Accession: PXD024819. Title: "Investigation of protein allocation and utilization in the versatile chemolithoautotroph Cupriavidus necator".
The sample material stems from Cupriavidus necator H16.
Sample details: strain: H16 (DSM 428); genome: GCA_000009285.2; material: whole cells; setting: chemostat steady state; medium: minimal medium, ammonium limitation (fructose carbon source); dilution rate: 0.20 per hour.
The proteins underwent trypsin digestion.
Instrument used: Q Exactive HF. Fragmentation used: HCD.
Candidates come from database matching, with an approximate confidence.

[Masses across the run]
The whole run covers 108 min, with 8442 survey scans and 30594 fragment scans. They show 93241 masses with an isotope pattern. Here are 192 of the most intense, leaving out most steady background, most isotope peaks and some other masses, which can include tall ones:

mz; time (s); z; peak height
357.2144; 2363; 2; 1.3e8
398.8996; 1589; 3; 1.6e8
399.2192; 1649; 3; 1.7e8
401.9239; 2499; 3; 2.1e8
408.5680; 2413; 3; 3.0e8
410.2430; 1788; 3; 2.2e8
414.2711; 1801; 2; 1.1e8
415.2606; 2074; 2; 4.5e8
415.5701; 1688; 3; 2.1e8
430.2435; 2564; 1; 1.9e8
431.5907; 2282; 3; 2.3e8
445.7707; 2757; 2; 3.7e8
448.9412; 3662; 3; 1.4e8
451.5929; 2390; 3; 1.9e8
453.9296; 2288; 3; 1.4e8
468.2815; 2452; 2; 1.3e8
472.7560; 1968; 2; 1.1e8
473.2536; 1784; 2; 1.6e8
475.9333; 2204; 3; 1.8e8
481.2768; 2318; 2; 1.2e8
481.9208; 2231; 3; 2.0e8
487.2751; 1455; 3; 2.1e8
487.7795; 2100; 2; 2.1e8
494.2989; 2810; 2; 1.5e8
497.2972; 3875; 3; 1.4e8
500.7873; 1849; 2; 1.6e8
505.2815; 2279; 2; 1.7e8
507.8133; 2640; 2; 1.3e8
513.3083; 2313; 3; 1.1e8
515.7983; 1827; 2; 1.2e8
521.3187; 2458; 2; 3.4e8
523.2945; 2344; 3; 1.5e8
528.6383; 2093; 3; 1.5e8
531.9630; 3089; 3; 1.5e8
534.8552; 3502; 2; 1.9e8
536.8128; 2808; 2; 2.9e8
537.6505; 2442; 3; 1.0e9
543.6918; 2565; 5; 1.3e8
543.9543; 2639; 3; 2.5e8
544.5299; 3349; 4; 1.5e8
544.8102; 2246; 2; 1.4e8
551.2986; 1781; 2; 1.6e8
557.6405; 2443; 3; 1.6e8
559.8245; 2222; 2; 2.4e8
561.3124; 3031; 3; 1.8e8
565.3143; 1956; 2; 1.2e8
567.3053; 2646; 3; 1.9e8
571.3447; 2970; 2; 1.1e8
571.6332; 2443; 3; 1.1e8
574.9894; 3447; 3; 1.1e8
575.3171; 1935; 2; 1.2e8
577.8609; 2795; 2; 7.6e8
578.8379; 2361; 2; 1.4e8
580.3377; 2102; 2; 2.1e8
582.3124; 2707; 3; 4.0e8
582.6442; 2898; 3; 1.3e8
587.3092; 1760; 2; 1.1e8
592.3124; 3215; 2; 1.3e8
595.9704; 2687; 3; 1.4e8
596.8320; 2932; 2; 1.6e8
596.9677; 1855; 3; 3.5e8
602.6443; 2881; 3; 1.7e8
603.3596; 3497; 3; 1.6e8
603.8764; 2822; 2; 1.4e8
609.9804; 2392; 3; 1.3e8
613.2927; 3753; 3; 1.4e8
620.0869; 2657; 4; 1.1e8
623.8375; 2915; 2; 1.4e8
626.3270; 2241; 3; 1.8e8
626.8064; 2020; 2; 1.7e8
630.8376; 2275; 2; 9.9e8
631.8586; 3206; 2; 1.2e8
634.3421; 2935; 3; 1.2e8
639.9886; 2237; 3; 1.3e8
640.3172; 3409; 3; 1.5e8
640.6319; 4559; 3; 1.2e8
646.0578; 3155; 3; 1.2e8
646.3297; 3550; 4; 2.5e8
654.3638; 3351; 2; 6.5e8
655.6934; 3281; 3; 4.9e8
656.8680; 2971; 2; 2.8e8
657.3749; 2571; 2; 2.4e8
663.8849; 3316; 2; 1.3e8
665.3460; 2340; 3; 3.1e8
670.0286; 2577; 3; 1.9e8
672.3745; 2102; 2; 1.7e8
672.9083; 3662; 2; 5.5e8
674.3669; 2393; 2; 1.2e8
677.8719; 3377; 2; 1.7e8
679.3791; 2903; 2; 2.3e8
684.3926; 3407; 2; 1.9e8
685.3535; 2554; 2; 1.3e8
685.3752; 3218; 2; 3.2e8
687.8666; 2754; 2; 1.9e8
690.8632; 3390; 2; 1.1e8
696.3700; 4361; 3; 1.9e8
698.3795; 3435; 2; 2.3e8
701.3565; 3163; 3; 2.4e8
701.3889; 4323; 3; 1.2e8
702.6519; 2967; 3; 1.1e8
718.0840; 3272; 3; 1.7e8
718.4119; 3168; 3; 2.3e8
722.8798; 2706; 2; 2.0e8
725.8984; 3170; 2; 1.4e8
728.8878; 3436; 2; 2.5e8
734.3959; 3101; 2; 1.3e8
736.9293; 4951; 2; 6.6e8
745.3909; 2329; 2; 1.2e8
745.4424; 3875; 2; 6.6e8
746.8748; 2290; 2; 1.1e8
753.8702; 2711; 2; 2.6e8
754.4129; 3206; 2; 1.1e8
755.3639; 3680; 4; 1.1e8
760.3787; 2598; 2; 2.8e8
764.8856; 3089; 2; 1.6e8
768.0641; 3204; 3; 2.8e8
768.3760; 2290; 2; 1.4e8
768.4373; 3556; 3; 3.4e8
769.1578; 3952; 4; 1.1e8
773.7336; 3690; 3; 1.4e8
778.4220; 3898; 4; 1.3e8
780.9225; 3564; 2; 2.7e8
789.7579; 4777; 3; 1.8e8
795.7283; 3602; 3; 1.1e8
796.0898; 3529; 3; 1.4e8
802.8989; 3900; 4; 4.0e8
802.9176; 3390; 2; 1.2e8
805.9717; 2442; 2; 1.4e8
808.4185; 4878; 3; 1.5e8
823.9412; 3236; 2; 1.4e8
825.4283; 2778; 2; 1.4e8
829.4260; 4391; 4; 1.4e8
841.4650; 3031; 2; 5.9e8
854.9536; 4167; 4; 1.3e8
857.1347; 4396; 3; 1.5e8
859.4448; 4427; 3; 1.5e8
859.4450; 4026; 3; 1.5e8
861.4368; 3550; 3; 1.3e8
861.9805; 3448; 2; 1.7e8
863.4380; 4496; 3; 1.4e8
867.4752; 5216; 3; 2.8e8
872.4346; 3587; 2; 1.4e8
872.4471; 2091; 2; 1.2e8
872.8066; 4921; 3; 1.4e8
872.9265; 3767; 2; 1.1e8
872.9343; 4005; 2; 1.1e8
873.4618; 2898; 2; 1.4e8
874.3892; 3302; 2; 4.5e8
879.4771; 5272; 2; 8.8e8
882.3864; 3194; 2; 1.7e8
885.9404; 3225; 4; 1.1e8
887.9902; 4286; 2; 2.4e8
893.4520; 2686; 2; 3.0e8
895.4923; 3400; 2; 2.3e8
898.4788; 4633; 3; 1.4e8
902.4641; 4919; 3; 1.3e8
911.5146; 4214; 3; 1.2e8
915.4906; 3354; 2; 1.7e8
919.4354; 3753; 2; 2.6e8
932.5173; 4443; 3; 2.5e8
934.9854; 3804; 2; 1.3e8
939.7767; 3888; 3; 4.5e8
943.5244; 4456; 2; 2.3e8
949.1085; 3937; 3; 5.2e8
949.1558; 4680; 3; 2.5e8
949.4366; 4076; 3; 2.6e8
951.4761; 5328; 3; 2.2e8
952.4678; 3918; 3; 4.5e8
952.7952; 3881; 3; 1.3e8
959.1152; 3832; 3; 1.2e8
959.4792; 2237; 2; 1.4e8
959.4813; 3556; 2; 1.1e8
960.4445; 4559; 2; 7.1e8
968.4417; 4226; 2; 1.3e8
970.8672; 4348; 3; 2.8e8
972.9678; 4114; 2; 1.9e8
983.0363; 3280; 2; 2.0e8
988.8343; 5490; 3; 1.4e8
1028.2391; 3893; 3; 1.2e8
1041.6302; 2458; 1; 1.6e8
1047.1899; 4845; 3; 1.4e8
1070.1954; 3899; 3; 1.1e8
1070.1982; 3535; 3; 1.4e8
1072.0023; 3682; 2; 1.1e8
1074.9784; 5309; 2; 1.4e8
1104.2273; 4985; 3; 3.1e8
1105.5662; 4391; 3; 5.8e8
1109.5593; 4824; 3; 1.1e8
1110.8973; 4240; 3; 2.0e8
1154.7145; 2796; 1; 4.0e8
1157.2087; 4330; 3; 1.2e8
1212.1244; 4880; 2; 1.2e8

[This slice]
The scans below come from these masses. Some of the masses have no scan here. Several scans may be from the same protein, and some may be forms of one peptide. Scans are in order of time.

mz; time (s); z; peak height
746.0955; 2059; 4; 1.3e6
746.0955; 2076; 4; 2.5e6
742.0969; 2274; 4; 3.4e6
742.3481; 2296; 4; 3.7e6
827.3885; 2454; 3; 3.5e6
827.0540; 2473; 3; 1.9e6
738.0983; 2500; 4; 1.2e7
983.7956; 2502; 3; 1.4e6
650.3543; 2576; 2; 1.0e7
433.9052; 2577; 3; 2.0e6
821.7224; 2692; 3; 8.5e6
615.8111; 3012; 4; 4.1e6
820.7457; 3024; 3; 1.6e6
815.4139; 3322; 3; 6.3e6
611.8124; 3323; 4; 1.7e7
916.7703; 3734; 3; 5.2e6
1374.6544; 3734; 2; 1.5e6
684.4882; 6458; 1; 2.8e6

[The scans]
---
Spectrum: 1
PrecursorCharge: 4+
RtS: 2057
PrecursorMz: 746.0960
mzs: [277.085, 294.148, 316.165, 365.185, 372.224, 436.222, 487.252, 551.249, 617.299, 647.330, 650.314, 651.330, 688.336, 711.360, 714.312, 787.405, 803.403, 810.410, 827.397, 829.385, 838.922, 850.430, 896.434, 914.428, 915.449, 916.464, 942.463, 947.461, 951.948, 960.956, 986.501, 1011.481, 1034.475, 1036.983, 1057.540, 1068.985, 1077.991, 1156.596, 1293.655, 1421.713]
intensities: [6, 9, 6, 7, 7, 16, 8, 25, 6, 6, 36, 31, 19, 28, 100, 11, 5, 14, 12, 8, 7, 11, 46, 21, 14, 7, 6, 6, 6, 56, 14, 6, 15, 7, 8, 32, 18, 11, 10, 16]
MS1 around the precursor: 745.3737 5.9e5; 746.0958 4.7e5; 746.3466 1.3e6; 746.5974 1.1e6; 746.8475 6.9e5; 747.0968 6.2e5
Identified fragments:
* 294.148 = y2 +M(+15.99)K
* 365.185 = y3 +A
* 436.222 = y4 +A
* 551.249 = y5 +D
* 714.312 = y6 +Y
* 827.397 = y7 +I
* 914.428 = y8 +S
* 829.385 = b9
* 942.463 = b10 +I
* 1156.596 = b12 +TL
* 1293.655 = b13 +H
* 647.330 = b13(2+)
* 1421.713 = b14 +Q
* 711.360 = b14(2+)
* 810.410 = b16(2+) +PT
* 838.922 = b17(2+) +G
* 896.434 = b18(2+) +D
* 960.956 = b19(2+) +E
* 1034.475 = b20(2+) +M(+15.99)
* 1077.991 = b21(2+) +S
* 372.224 = y4-CH4SO
* 487.252 = y5-CH4SO
* 650.314 = y6-CH4SO
* 850.430 = y8-CH4SO
* 951.948 = b19-H2O(2+)
* 1068.985 = b21-H2O(2+)
* 277.085 = internal EM(+15.99)
Leading candidate: ADGSRVEGGITLHQPTGDEM(+15.99)SIYDAAM(+15.99)K
Confidence in the match: 0.99
Probable second peptide in the scan: STPFAAQVAAENAGR/2 at m/z 745.37, with y6 617.299, y7 688.336, y8 787.405, y10 986.501, y11 1057.540

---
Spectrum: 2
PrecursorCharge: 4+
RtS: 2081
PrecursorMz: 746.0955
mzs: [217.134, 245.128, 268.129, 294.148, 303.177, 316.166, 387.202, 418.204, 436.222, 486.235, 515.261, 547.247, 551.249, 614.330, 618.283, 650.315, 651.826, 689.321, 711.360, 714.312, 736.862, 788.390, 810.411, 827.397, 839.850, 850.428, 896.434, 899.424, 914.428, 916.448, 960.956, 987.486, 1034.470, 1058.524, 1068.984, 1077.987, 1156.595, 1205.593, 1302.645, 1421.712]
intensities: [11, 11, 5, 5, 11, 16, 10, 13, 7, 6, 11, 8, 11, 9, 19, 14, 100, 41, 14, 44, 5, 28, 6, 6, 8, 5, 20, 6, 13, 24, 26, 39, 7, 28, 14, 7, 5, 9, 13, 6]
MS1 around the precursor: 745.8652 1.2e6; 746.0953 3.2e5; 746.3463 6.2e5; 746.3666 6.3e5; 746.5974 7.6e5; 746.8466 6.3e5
The same precursor as scan 1 and at about the same time. Shared peaks include that scan's b20(2+), b21(2+), y2, y4, y5, y6, y7 and y8.
Identified fragments:
* 294.148 = y2 +M(+15.99)K
* 436.222 = y4 +AA
* 551.249 = y5 +D
* 714.312 = y6 +Y
* 827.397 = y7 +I
* 914.428 = y8 +S
* 1156.595 = b12
* 1421.712 = b14 +HQ
* 711.360 = b14(2+)
* 810.411 = b16(2+) +PT
* 896.434 = b18(2+) +GD
* 960.956 = b19(2+) +E
* 1034.470 = b20(2+) +M(+15.99)
* 1077.987 = b21(2+) +S
* 650.315 = y6-CH4SO
* 850.428 = y8-CH4SO
* 1068.984 = b21-H2O(2+)
Leading candidate: ADGSRVEGGITLHQPTGDEM(+15.99)SIYDAAM(+15.99)K
Confidence in the match: 0.90

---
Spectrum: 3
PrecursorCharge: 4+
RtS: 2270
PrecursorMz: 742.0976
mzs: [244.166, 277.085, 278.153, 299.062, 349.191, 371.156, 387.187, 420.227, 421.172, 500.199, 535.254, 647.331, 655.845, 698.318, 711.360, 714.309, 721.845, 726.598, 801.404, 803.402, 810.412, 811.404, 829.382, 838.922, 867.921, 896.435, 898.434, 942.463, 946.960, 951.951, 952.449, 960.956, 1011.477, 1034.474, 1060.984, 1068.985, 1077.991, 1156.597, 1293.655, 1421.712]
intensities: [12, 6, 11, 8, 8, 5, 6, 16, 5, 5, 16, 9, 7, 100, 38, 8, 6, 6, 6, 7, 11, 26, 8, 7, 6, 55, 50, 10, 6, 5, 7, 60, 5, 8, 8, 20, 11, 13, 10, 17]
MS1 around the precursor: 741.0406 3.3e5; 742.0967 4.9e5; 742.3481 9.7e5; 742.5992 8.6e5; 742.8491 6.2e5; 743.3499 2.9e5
Compared with scan 2, this peptide measures about 15.99 Da lighter. Recurring here: that scan's b12, b14, b14(2+), b16(2+), b18(2+), b19(2+), b20(2+) and b21(2+). Shifted by that mass: scan 2's y2 to 278.153, y4 to 420.227, y5 to 535.254, y6 to 698.318, y7 to 811.404.
Identified fragments:
* 278.153 = y2 +MK
* 349.191 = y3 +A
* 420.227 = y4 +A
* 535.254 = y5 +D
* 698.318 = y6 +Y
* 811.404 = y7 +I
* 898.434 = y8 +S
* 829.382 = b9
* 942.463 = b10 +I
* 1156.597 = b12 +TL
* 1293.655 = b13 +H
* 647.331 = b13(2+)
* 1421.712 = b14 +Q
* 711.360 = b14(2+)
* 810.412 = b16(2+) +PT
* 838.922 = b17(2+) +G
* 896.435 = b18(2+) +D
* 960.956 = b19(2+) +E
* 1034.474 = b20(2+) +M(+15.99)
* 1077.991 = b21(2+) +S
* 801.404 = b16-H2O(2+)
* 951.951 = b19-H2O(2+)
* 952.449 = b19-NH3(2+)
* 277.085 = internal EM(+15.99)
* 371.156 = internal PTGD
* 421.172 = internal YDAA
* 500.199 = internal PTGDE
Leading candidate: ADGSRVEGGITLHQPTGDEM(+15.99)SIYDAAMK
Confidence in the match: 0.99

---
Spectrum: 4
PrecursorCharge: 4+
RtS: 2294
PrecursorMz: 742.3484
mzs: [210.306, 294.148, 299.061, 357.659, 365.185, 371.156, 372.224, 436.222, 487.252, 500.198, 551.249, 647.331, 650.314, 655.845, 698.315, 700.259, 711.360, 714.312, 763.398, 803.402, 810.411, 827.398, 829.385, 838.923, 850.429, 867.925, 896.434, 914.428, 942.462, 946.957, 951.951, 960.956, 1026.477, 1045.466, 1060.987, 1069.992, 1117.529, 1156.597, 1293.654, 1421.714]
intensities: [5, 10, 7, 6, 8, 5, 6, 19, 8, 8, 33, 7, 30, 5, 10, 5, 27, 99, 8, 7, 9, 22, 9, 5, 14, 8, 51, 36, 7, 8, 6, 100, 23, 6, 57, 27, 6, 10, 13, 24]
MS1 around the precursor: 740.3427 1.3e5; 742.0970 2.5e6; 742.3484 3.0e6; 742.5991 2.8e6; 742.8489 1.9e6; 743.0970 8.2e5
Identified fragments:
* 294.148 = y2 +M(+15.99)K
* 365.185 = y3 +A
* 436.222 = y4 +A
* 551.249 = y5 +D
* 714.312 = y6 +Y
* 357.659 = y6(2+)
* 827.398 = y7 +I
* 914.428 = y8 +S
* 1045.466 = y9 +M
* 829.385 = b9
* 942.462 = b10 +I
* 1156.597 = b12 +TL
* 1293.654 = b13 +H
* 647.331 = b13(2+)
* 1421.714 = b14 +Q
* 711.360 = b14(2+)
* 810.411 = b16(2+) +PT
* 838.923 = b17(2+) +G
* 896.434 = b18(2+) +D
* 960.956 = b19(2+) +E
* 1026.477 = b20(2+) +M
* 1069.992 = b21(2+) +S
* 372.224 = y4-CH4SO
* 487.252 = y5-CH4SO
* 650.314 = y6-CH4SO
* 763.398 = y7-CH4SO
* 850.429 = y8-CH4SO
* 698.315 = b7-NH3
* 951.951 = b19-H2O(2+)
* 1060.987 = b21-H2O(2+)
* 1117.529 = b22-H2O(2+)
* 371.156 = internal PTGD
* 500.198 = internal PTGDE
Leading candidate: ADGSRVEGGITLHQPTGDEMSIYDAAM(+15.99)K isolated at M+1
Confidence in the match: 0.99

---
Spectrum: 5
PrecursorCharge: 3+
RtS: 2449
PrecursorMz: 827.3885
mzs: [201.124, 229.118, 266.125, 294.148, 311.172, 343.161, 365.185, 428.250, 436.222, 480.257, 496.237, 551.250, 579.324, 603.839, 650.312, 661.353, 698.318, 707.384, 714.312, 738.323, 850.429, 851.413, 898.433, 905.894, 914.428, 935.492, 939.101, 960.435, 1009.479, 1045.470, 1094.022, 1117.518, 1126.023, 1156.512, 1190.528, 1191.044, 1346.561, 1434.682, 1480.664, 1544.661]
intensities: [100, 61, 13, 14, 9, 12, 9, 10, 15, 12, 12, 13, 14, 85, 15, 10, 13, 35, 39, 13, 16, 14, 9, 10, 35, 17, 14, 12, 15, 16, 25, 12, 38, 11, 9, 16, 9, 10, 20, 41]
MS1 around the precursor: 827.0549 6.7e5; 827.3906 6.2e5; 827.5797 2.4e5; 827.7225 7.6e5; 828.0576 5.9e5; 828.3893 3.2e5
Identified fragments:
* 294.148 = y2 +M(+15.99)K
* 365.185 = y3 +A
* 436.222 = y4 +A
* 551.250 = y5 +D
* 714.312 = y6 +Y
* 914.428 = y8 +SI
* 1045.470 = y9 +M
* 1346.561 = y12 +GDE
* 1544.661 = y14 +PT
* 1126.023 = y21(2+)
* 229.118 = b2 +VE
* 343.161 = b4 +GG
* 935.492 = b9
* 1434.682 = b14
* 650.312 = y6-CH4SO
* 850.429 = y8-CH4SO
* 1480.664 = y14-CH4SO
* 1094.022 = y21-CH4SO(2+)
* 1117.518 = y21-NH3(2+)
* 201.124 = a2
* 266.125 = internal HQ
* 480.257 = internal TLHQ
Leading candidate: VEGGITLHQPTGDEMSIYDAAM(+15.99)K isolated at M+1
Confidence in the match: 0.99

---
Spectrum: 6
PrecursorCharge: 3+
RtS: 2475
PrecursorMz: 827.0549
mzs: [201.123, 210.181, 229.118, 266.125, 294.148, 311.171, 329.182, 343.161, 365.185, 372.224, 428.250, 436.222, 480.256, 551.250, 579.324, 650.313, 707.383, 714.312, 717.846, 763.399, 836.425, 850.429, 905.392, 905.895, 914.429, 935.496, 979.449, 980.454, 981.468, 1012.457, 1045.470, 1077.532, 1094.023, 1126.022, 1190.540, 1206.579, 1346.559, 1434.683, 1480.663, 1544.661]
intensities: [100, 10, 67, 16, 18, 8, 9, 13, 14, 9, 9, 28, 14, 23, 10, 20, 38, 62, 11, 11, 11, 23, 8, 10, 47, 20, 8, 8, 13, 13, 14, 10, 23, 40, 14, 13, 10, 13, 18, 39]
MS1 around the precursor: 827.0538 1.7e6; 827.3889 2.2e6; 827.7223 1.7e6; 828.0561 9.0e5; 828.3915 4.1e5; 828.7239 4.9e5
Compared with scan 3, the neutral mass is about 486.22 Da lighter. Moved by the same mass, divided by the ion's charge: that scan's b9 to 343.161 (b4 here), b14 to 935.496 (b9 here), b19(2+) to 717.846 (b14(2+) here).
Identified fragments:
* 294.148 = y2 +M(+15.99)K
* 365.185 = y3 +A
* 436.222 = y4 +A
* 551.250 = y5 +D
* 714.312 = y6 +Y
* 914.429 = y8 +SI
* 1045.470 = y9 +M
* 1346.559 = y12 +GDE
* 1544.661 = y14 +PT
* 905.392 = y16(2+) +HQ
* 1012.457 = y18(2+) +TL
* 1126.022 = y21(2+) +GGI
* 1190.540 = y22(2+) +E
* 229.118 = b2 +VE
* 343.161 = b4 +GG
* 935.496 = b9
* 1434.683 = b14
* 717.846 = b14(2+)
* 372.224 = y4-CH4SO
* 650.313 = y6-CH4SO
* 763.399 = y7-CH4SO
* 850.429 = y8-CH4SO
* 981.468 = y9-CH4SO
* 1480.663 = y14-CH4SO
* 980.454 = y18-CH4SO(2+)
* 1094.023 = y21-CH4SO(2+)
* 201.123 = a2
* 266.125 = internal HQ
* 329.182 = internal GGIT
* 480.256 = internal TLHQ
* 905.895 = y16(2+) isotope
Leading candidate: VEGGITLHQPTGDEMSIYDAAM(+15.99)K
Confidence in the match: 0.99

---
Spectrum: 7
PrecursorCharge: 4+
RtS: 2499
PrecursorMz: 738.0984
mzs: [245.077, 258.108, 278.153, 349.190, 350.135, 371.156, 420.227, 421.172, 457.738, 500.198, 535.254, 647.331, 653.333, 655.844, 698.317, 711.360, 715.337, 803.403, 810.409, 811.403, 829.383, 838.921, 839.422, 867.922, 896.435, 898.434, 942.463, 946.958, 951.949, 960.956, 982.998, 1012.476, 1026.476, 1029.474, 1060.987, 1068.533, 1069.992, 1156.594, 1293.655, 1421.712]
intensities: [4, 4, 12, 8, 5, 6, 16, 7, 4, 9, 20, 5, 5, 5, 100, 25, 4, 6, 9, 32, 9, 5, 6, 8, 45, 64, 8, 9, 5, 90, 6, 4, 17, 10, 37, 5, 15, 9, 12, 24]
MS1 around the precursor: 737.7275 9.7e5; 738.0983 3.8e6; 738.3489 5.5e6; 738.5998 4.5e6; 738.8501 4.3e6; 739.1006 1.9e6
Relative to scan 3, this peptide measures about 16.00 Da lighter. Recurring here: that scan's b19(2+), y2, y3, y4, y5, y6, y7 and y8. Shifted by that mass, divided by the ion's charge: scan 3's b20(2+) to 1026.476, b21(2+) to 1069.992.
Identified fragments:
* 278.153 = y2 +MK
* 349.190 = y3 +A
* 420.227 = y4 +A
* 535.254 = y5 +D
* 698.317 = y6 +Y
* 811.403 = y7 +I
* 898.434 = y8 +S
* 1029.474 = y9 +M
* 715.337 = b7
* 829.383 = b9 +GG
* 942.463 = b10 +I
* 1156.594 = b12 +TL
* 1293.655 = b13 +H
* 647.331 = b13(2+)
* 1421.712 = b14 +Q
* 711.360 = b14(2+)
* 810.409 = b16(2+) +PT
* 838.921 = b17(2+) +G
* 896.435 = b18(2+) +D
* 960.956 = b19(2+) +E
* 1026.476 = b20(2+) +M
* 1069.992 = b21(2+) +S
* 951.949 = b19-H2O(2+)
* 245.077 = internal DE
* 258.108 = internal DAA
* 350.135 = internal YDA
* 371.156 = internal PTGD
* 421.172 = internal YDAA
* 500.198 = internal PTGDE
* 839.422 = b17(2+) isotope
Leading candidate: ADGSRVEGGITLHQPTGDEMSIYDAAMK
Confidence in the match: 0.99

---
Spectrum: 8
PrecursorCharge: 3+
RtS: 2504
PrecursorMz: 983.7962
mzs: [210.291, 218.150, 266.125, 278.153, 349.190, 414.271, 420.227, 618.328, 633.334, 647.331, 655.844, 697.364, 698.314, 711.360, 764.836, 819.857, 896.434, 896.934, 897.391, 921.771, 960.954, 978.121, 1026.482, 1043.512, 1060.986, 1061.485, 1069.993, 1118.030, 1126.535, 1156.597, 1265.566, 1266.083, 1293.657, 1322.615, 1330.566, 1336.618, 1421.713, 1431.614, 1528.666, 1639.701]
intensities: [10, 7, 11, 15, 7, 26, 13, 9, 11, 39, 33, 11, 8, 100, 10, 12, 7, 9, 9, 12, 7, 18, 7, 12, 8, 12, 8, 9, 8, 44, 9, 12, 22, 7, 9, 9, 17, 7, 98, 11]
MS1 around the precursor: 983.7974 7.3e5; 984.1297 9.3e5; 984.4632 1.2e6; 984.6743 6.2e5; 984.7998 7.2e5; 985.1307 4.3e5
Same neutral mass as scan 7, in a different charge state and at about the same time. Shared peaks include scan 7's b18(2+), b19(2+), b20(2+), b21(2+), y2, y3, y4 and y6.
Identified fragments:
* 278.153 = y2 +MK
* 349.190 = y3 +A
* 420.227 = y4 +A
* 698.314 = y6 +YD
* 1330.566 = y12
* 1431.614 = y13 +T
* 1528.666 = y14 +P
* 764.836 = y14(2+)
* 897.391 = y16(2+) +HQ
* 1118.030 = y21(2+)
* 921.771 = y26(3+)
* 1043.512 = b11
* 1156.597 = b12 +L
* 1293.657 = b13 +H
* 647.331 = b13(2+)
* 1421.713 = b14 +Q
* 711.360 = b14(2+)
* 896.434 = b18(2+)
* 960.954 = b19(2+) +E
* 1026.482 = b20(2+) +M
* 1069.993 = b21(2+) +S
* 1126.535 = b22(2+) +I
* 1336.618 = b26(2+)
* 1639.701 = y15-NH3
* 819.857 = y15-H2O(2+)
* 1061.485 = b21-NH3(2+)
* 978.121 = prec-NH3(3+)
* 266.125 = internal HQ
* 896.934 = b18(2+) isotope
Leading candidate: ADGSRVEGGITLHQPTGDEMSIYDAAMK
Confidence in the match: 0.99

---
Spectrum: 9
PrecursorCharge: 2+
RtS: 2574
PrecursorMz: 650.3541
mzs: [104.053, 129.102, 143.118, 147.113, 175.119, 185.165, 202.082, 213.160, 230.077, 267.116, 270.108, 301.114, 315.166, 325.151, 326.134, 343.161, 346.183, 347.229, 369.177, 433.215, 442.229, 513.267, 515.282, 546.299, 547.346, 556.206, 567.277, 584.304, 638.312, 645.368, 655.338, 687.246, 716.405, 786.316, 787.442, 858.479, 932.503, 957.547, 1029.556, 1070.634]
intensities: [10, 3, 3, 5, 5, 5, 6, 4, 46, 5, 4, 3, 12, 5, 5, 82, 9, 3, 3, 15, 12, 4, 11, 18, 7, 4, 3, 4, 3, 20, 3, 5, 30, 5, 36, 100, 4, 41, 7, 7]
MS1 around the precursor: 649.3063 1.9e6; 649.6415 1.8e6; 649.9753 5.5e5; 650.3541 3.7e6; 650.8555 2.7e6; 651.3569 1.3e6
Identified fragments:
* 175.119 = y1 +R
* 346.183 = y3 +GN
* 433.215 = y4 +S
* 546.299 = y5 +L
* 645.368 = y6 +V
* 716.405 = y7 +A
* 787.442 = y8 +A
* 858.479 = y9 +A
* 957.547 = y10 +V
* 1070.634 = y11 +L
* 230.077 = b2 +ND
* 343.161 = b3 +L
* 442.229 = b4 +V
* 513.267 = b5 +A
* 584.304 = b6 +A
* 655.338 = b7 +A
* 325.151 = b3-H2O
* 326.134 = b3-NH3
* 567.277 = b6-NH3
* 638.312 = b7-NH3
* 202.082 = a2
* 315.166 = a3
* 185.165 = internal LV-CO
* 213.160 = internal LV
Leading candidate: NDLVAAAVLSGNR
Confidence in the match: 0.99

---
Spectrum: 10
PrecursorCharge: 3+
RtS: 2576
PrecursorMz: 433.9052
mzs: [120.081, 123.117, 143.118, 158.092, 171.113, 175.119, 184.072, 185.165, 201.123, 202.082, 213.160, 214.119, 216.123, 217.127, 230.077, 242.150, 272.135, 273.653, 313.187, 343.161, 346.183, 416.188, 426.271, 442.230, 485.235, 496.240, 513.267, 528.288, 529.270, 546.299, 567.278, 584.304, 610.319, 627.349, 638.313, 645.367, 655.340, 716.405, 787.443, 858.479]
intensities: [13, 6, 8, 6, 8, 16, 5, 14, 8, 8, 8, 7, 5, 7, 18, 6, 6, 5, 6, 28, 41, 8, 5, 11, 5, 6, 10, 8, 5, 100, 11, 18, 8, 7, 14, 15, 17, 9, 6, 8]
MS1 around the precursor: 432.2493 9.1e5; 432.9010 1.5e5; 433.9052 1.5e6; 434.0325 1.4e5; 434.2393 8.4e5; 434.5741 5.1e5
The same neutral mass as scan 9, at another charge and at about the same time. Shared peaks include scan 9's b7, y1, y3, y5, y6, y7, y8 and y9.
Identified fragments:
* 175.119 = y1 +R
* 346.183 = y3 +GN
* 546.299 = y5 +LS
* 273.653 = y5(2+)
* 645.367 = y6 +V
* 716.405 = y7 +A
* 787.443 = y8 +A
* 858.479 = y9 +A
* 230.077 = b2 +ND
* 343.161 = b3 +L
* 442.230 = b4 +V
* 513.267 = b5 +A
* 584.304 = b6 +A
* 655.340 = b7 +A
* 158.092 = y1-NH3
* 272.135 = y2-NH3
* 416.188 = y4-NH3
* 528.288 = y5-H2O
* 529.270 = y5-NH3
* 496.240 = b5-NH3
* 567.278 = b6-NH3
* 638.313 = b7-NH3
* 202.082 = a2
* 627.349 = a7
* 143.118 = internal VA-CO
* 171.113 = internal VA
* 185.165 = internal LV-CO
* 201.123 = internal LS
* 213.160 = internal LV
* 214.119 = internal AAA
* 242.150 = internal VAA
* 313.187 = internal VAAA
Leading candidate: NDLVAAAVLSGNR
Confidence in the match: 0.99

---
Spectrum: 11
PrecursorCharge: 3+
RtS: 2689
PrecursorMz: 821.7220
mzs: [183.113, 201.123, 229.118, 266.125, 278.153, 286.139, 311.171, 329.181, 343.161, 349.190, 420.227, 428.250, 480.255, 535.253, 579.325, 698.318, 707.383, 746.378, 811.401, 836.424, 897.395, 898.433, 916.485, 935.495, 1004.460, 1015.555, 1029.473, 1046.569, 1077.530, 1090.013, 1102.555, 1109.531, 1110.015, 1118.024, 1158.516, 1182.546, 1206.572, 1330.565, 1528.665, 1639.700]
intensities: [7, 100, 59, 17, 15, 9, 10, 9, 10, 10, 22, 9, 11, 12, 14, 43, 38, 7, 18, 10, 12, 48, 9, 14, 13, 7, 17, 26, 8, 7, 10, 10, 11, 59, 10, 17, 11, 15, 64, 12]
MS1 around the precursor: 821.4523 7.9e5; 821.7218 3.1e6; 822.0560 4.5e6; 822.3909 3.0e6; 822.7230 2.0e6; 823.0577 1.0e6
Compared with scan 6, this peptide measures about 16.00 Da lighter. The peaks in common include scan 6's b2, b4 and b9. Moved by the same mass: scan 6's y2 to 278.153, y3 to 349.190, y4 to 420.227, y5 to 535.253, y6 to 698.318.
Identified fragments:
* 278.153 = y2 +MK
* 349.190 = y3 +A
* 420.227 = y4 +A
* 535.253 = y5 +D
* 698.318 = y6 +Y
* 811.401 = y7 +I
* 898.433 = y8 +S
* 1029.473 = y9 +M
* 1158.516 = y10 +E
* 1330.565 = y12 +GD
* 1528.665 = y14 +PT
* 897.395 = y16(2+) +HQ
* 1004.460 = y18(2+) +TL
* 1118.024 = y21(2+) +GGI
* 1182.546 = y22(2+) +E
* 229.118 = b2 +VE
* 286.139 = b3 +G
* 343.161 = b4 +G
* 935.495 = b9
* 1639.700 = y15-NH3
* 201.123 = a2
* 266.125 = internal HQ
* 329.181 = internal GGIT
* 480.255 = internal TLHQ
Leading candidate: VEGGITLHQPTGDEMSIYDAAMK
Confidence in the match: 0.99

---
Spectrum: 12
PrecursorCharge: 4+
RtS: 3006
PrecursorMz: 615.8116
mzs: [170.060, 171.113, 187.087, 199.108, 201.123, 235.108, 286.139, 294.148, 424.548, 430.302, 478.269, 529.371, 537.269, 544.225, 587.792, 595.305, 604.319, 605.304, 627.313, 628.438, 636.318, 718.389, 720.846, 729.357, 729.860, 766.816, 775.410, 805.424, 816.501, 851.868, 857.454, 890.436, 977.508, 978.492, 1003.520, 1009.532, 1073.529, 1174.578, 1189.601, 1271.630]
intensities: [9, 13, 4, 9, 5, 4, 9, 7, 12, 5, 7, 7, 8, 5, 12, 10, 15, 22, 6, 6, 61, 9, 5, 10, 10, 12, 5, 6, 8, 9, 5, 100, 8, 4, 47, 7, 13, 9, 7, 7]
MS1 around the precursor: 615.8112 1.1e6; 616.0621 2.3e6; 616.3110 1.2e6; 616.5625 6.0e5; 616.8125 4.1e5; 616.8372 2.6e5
Identified fragments:
* 294.148 = y2 +M(+15.99)K
* 478.269 = y4 +AL
* 857.454 = y7 +EIH
* 1073.529 = y9 +SE
* 537.269 = y9(2+)
* 1174.578 = y10 +T
* 587.792 = y10(2+)
* 1271.630 = y11 +P
* 636.318 = y11(2+)
* 424.548 = y11(3+)
* 729.357 = y12(2+) +W
* 605.304 = b5
* 718.389 = b6 +L
* 775.410 = b7 +G
* 890.436 = b8 +D
* 1003.520 = b9 +I
* 1189.601 = b10 +W
* 595.305 = b10(2+)
* 1009.532 = y9-CH4SO
* 604.319 = y11-CH4SO(2+)
* 627.313 = y11-H2O(2+)
* 720.846 = y12-NH3(2+)
* 171.113 = internal LG
* 199.108 = internal PT
* 286.139 = internal LGD
* 544.225 = internal PTSEE
* 729.860 = y12(2+) isotope
Leading candidate: GRDIYLGDIWPTSEEIHALM(+15.99)K
Confidence in the match: 0.99

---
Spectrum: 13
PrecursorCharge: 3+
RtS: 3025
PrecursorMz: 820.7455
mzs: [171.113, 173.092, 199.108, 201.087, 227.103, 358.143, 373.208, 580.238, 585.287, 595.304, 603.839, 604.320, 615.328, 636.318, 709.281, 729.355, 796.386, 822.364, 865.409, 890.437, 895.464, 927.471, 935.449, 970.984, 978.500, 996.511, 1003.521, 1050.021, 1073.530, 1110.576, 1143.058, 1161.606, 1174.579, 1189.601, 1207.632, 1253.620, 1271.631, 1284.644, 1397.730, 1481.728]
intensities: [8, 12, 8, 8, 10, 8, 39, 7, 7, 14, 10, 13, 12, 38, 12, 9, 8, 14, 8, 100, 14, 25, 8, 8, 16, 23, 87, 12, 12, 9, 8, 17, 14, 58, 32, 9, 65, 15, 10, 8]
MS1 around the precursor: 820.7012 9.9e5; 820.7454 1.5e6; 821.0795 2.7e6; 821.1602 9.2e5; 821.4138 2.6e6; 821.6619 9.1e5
The same neutral mass as scan 12, in a different charge state and at about the same time. The peaks in common include scan 12's b9, b10, b10(2+), y9, y10, y11, y11(2+) and y12(2+).
Identified fragments:
* 615.328 = y5
* 1073.530 = y9
* 1174.579 = y10 +T
* 1271.631 = y11 +P
* 636.318 = y11(2+)
* 729.355 = y12(2+) +W
* 890.437 = b8
* 1003.521 = b9 +I
* 1189.601 = b10 +W
* 595.304 = b10(2+)
* 1110.576 = y10-CH4SO
* 1207.632 = y11-CH4SO
* 1253.620 = y11-H2O
* 604.320 = y11-CH4SO(2+)
* 1161.606 = a10
* 171.113 = internal LG
* 199.108 = internal PT
Leading candidate: GRDIYLGDIWPTSEEIHALM(+15.99)K
Confidence in the match: 0.90
Probable second peptide in the scan: AEDVRPQVTWGTSPEMVISIEDRVPDPEK/4 at m/z 820.91, with b2 201.087, y3 373.208, y5 585.287, b8 895.464, b9 996.511, y11 1284.644, y12 1397.730

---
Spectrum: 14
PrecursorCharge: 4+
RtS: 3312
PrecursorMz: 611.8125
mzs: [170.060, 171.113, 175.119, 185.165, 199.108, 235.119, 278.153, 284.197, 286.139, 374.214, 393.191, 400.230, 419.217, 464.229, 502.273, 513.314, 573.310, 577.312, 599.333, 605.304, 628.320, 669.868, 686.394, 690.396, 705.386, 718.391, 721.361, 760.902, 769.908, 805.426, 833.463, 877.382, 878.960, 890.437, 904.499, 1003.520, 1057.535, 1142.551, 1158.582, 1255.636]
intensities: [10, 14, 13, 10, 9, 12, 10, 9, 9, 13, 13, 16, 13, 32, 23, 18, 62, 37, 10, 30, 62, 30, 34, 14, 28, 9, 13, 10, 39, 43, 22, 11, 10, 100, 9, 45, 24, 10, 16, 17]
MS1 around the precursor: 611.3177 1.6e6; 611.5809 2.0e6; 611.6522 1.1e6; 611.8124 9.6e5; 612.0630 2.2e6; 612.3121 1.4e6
Against scan 13, this peptide measures about 15.99 Da lighter. The peaks in common include that scan's b8 and b9. Shifted by that mass, divided by the ion's charge: that scan's y5 to 599.333, y9 to 1057.535, y10 to 1158.582, y11 to 1255.636, y11(2+) to 628.320.
Identified fragments:
* 278.153 = y2 +MK
* 599.333 = y5 +HAL
* 1057.535 = y9
* 1158.582 = y10 +T
* 1255.636 = y11 +P
* 628.320 = y11(2+)
* 419.217 = y11(3+)
* 721.361 = y12(2+) +W
* 605.304 = b5
* 718.391 = b6 +L
* 890.437 = b8 +GD
* 1003.520 = b9 +I
* 374.214 = y3-NH3
* 171.113 = internal LG
* 199.108 = internal PT
* 286.139 = internal LGD
Leading candidate: GRDIYLGDIWPTSEEIHALMK
Confidence in the match: 0.90
Probable second peptide in the scan: LVAIC(+57.02)AAADADALLAAM(+15.99)R/3 at m/z 611.32, with y1 175.119, b3 284.197, y3 393.191, y4 464.229, y5 577.312, y6 690.396, b12 1142.551

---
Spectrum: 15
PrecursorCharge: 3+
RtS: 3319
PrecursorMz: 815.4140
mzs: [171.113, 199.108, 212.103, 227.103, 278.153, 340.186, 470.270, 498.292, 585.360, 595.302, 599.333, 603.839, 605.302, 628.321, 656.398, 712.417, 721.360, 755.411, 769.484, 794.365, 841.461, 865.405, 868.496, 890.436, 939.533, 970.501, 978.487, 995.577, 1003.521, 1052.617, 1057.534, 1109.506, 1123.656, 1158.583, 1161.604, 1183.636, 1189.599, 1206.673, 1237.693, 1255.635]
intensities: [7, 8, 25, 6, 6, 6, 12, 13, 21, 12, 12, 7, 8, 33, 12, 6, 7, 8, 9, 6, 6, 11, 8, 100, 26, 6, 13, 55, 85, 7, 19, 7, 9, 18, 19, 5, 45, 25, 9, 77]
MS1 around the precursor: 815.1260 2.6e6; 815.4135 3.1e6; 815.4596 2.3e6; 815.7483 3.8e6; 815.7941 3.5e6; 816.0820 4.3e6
Same neutral mass as scan 14, at another charge and at about the same time. The peaks in common include scan 14's b9, y2, y5, y9, y10, y11, y11(2+) and y12(2+).
Identified fragments:
* 278.153 = y2 +MK
* 599.333 = y5 +HAL
* 712.417 = y6 +I
* 841.461 = y7 +E
* 970.501 = y8 +E
* 1057.534 = y9 +S
* 1158.583 = y10 +T
* 1255.635 = y11 +P
* 628.321 = y11(2+)
* 721.360 = y12(2+) +W
* 605.302 = b5
* 890.436 = b8 +LGD
* 1003.521 = b9 +I
* 1189.599 = b10 +W
* 595.302 = b10(2+)
* 1161.604 = a10
* 171.113 = internal LG
* 199.108 = internal PT
Leading candidate: GRDIYLGDIWPTSEEIHALMK
Confidence in the match: 0.99
Probable second peptide in the scan: MADKPLVLALANPNPEIAPELVK/3 at m/z 815.13, with y5 585.360, y6 656.398, b7 755.411, y7 769.484, b8 868.496, b9 939.533, y9 995.577, b10 1052.617, b11 1123.656, y11 1206.673, b12 1237.693

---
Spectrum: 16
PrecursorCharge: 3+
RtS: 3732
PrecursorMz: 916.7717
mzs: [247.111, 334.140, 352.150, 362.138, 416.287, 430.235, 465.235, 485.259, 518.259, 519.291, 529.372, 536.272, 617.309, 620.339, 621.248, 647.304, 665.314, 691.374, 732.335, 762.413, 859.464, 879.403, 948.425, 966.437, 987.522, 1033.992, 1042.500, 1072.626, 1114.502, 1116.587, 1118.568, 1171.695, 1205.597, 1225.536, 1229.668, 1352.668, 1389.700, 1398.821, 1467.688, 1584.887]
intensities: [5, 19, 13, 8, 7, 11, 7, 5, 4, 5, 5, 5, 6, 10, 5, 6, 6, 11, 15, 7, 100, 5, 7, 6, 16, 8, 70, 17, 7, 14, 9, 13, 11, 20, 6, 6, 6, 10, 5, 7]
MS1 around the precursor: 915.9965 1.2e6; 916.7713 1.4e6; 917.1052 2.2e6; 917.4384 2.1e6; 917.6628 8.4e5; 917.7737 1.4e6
Identified fragments:
* 519.291 = y5
* 620.339 = y6 +T
* 691.374 = y7 +A
* 762.413 = y8 +A
* 859.464 = y9 +P
* 430.235 = y9(2+)
* 987.522 = y10 +Q
* 1118.568 = y11 +M
* 1205.597 = y12 +S
* 1352.668 = y13 +F
* 1467.688 = y14 +D
* 1042.500 = y19(2+)
* 352.150 = b3 +STY
* 465.235 = b4 +I
* 536.272 = b5 +A
* 665.314 = b6 +E
* 485.259 = y10-H2O(2+)
* 1033.992 = y19-NH3(2+)
* 334.140 = b3-H2O
* 518.259 = b5-H2O
* 647.304 = b6-H2O
* 617.309 = internal PPFFQ
* 732.335 = internal PPFFQD
Leading candidate: STYIAEPPFFQDFSMQPAATSASVR
Confidence in the match: 0.99
Probable second peptide in the scan: VM(+15.99)DAGGLVSDDIIIGLVK/2 at m/z 916.00, with b2 247.111, b3 362.138, y4 416.287, y5 529.372, y10 1072.626, y11 1171.695, y14 1398.821, y16 1584.887

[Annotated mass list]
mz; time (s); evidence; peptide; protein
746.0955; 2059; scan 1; ADGSRVEGGITLHQPTGDEM(+15.99)SIYDAAM(+15.99)K; acnA
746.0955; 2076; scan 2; ADGSRVEGGITLHQPTGDEM(+15.99)SIYDAAM(+15.99)K; acnA
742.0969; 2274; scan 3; ADGSRVEGGITLHQPTGDEM(+15.99)SIYDAAMK; acnA
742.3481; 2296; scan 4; ADGSRVEGGITLHQPTGDEMSIYDAAM(+15.99)K isolated at M+1; acnA
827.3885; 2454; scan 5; VEGGITLHQPTGDEMSIYDAAM(+15.99)K isolated at M+1; acnA
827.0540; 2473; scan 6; VEGGITLHQPTGDEMSIYDAAM(+15.99)K; acnA
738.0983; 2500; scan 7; ADGSRVEGGITLHQPTGDEMSIYDAAMK; acnA
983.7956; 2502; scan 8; ADGSRVEGGITLHQPTGDEMSIYDAAMK; acnA
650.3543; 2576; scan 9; NDLVAAAVLSGNR; acnA
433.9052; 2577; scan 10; NDLVAAAVLSGNR; acnA
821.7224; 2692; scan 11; VEGGITLHQPTGDEMSIYDAAMK; acnA
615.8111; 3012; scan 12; GRDIYLGDIWPTSEEIHALM(+15.99)K; acnA
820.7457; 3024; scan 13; GRDIYLGDIWPTSEEIHALM(+15.99)K; acnA
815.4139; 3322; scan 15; GRDIYLGDIWPTSEEIHALMK; acnA
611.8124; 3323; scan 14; GRDIYLGDIWPTSEEIHALMK; acnA
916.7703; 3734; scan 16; STYIAEPPFFQDFSMQPAATSASVR; acnA
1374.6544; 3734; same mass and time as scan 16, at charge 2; STYIAEPPFFQDFSMQPAATSASVR; acnA
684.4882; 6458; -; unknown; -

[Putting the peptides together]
- Scans 1, 2, 3, 4, 5, 6, 7, 8, 9, 10, 11, 12, 13, 14, 15 and 16: 5 peptides of Aconitate hydratase (acnA, Q0K8F1). These scans cover residues 523-535, 580-600, 638-662 and 737-764 of its 901 residues.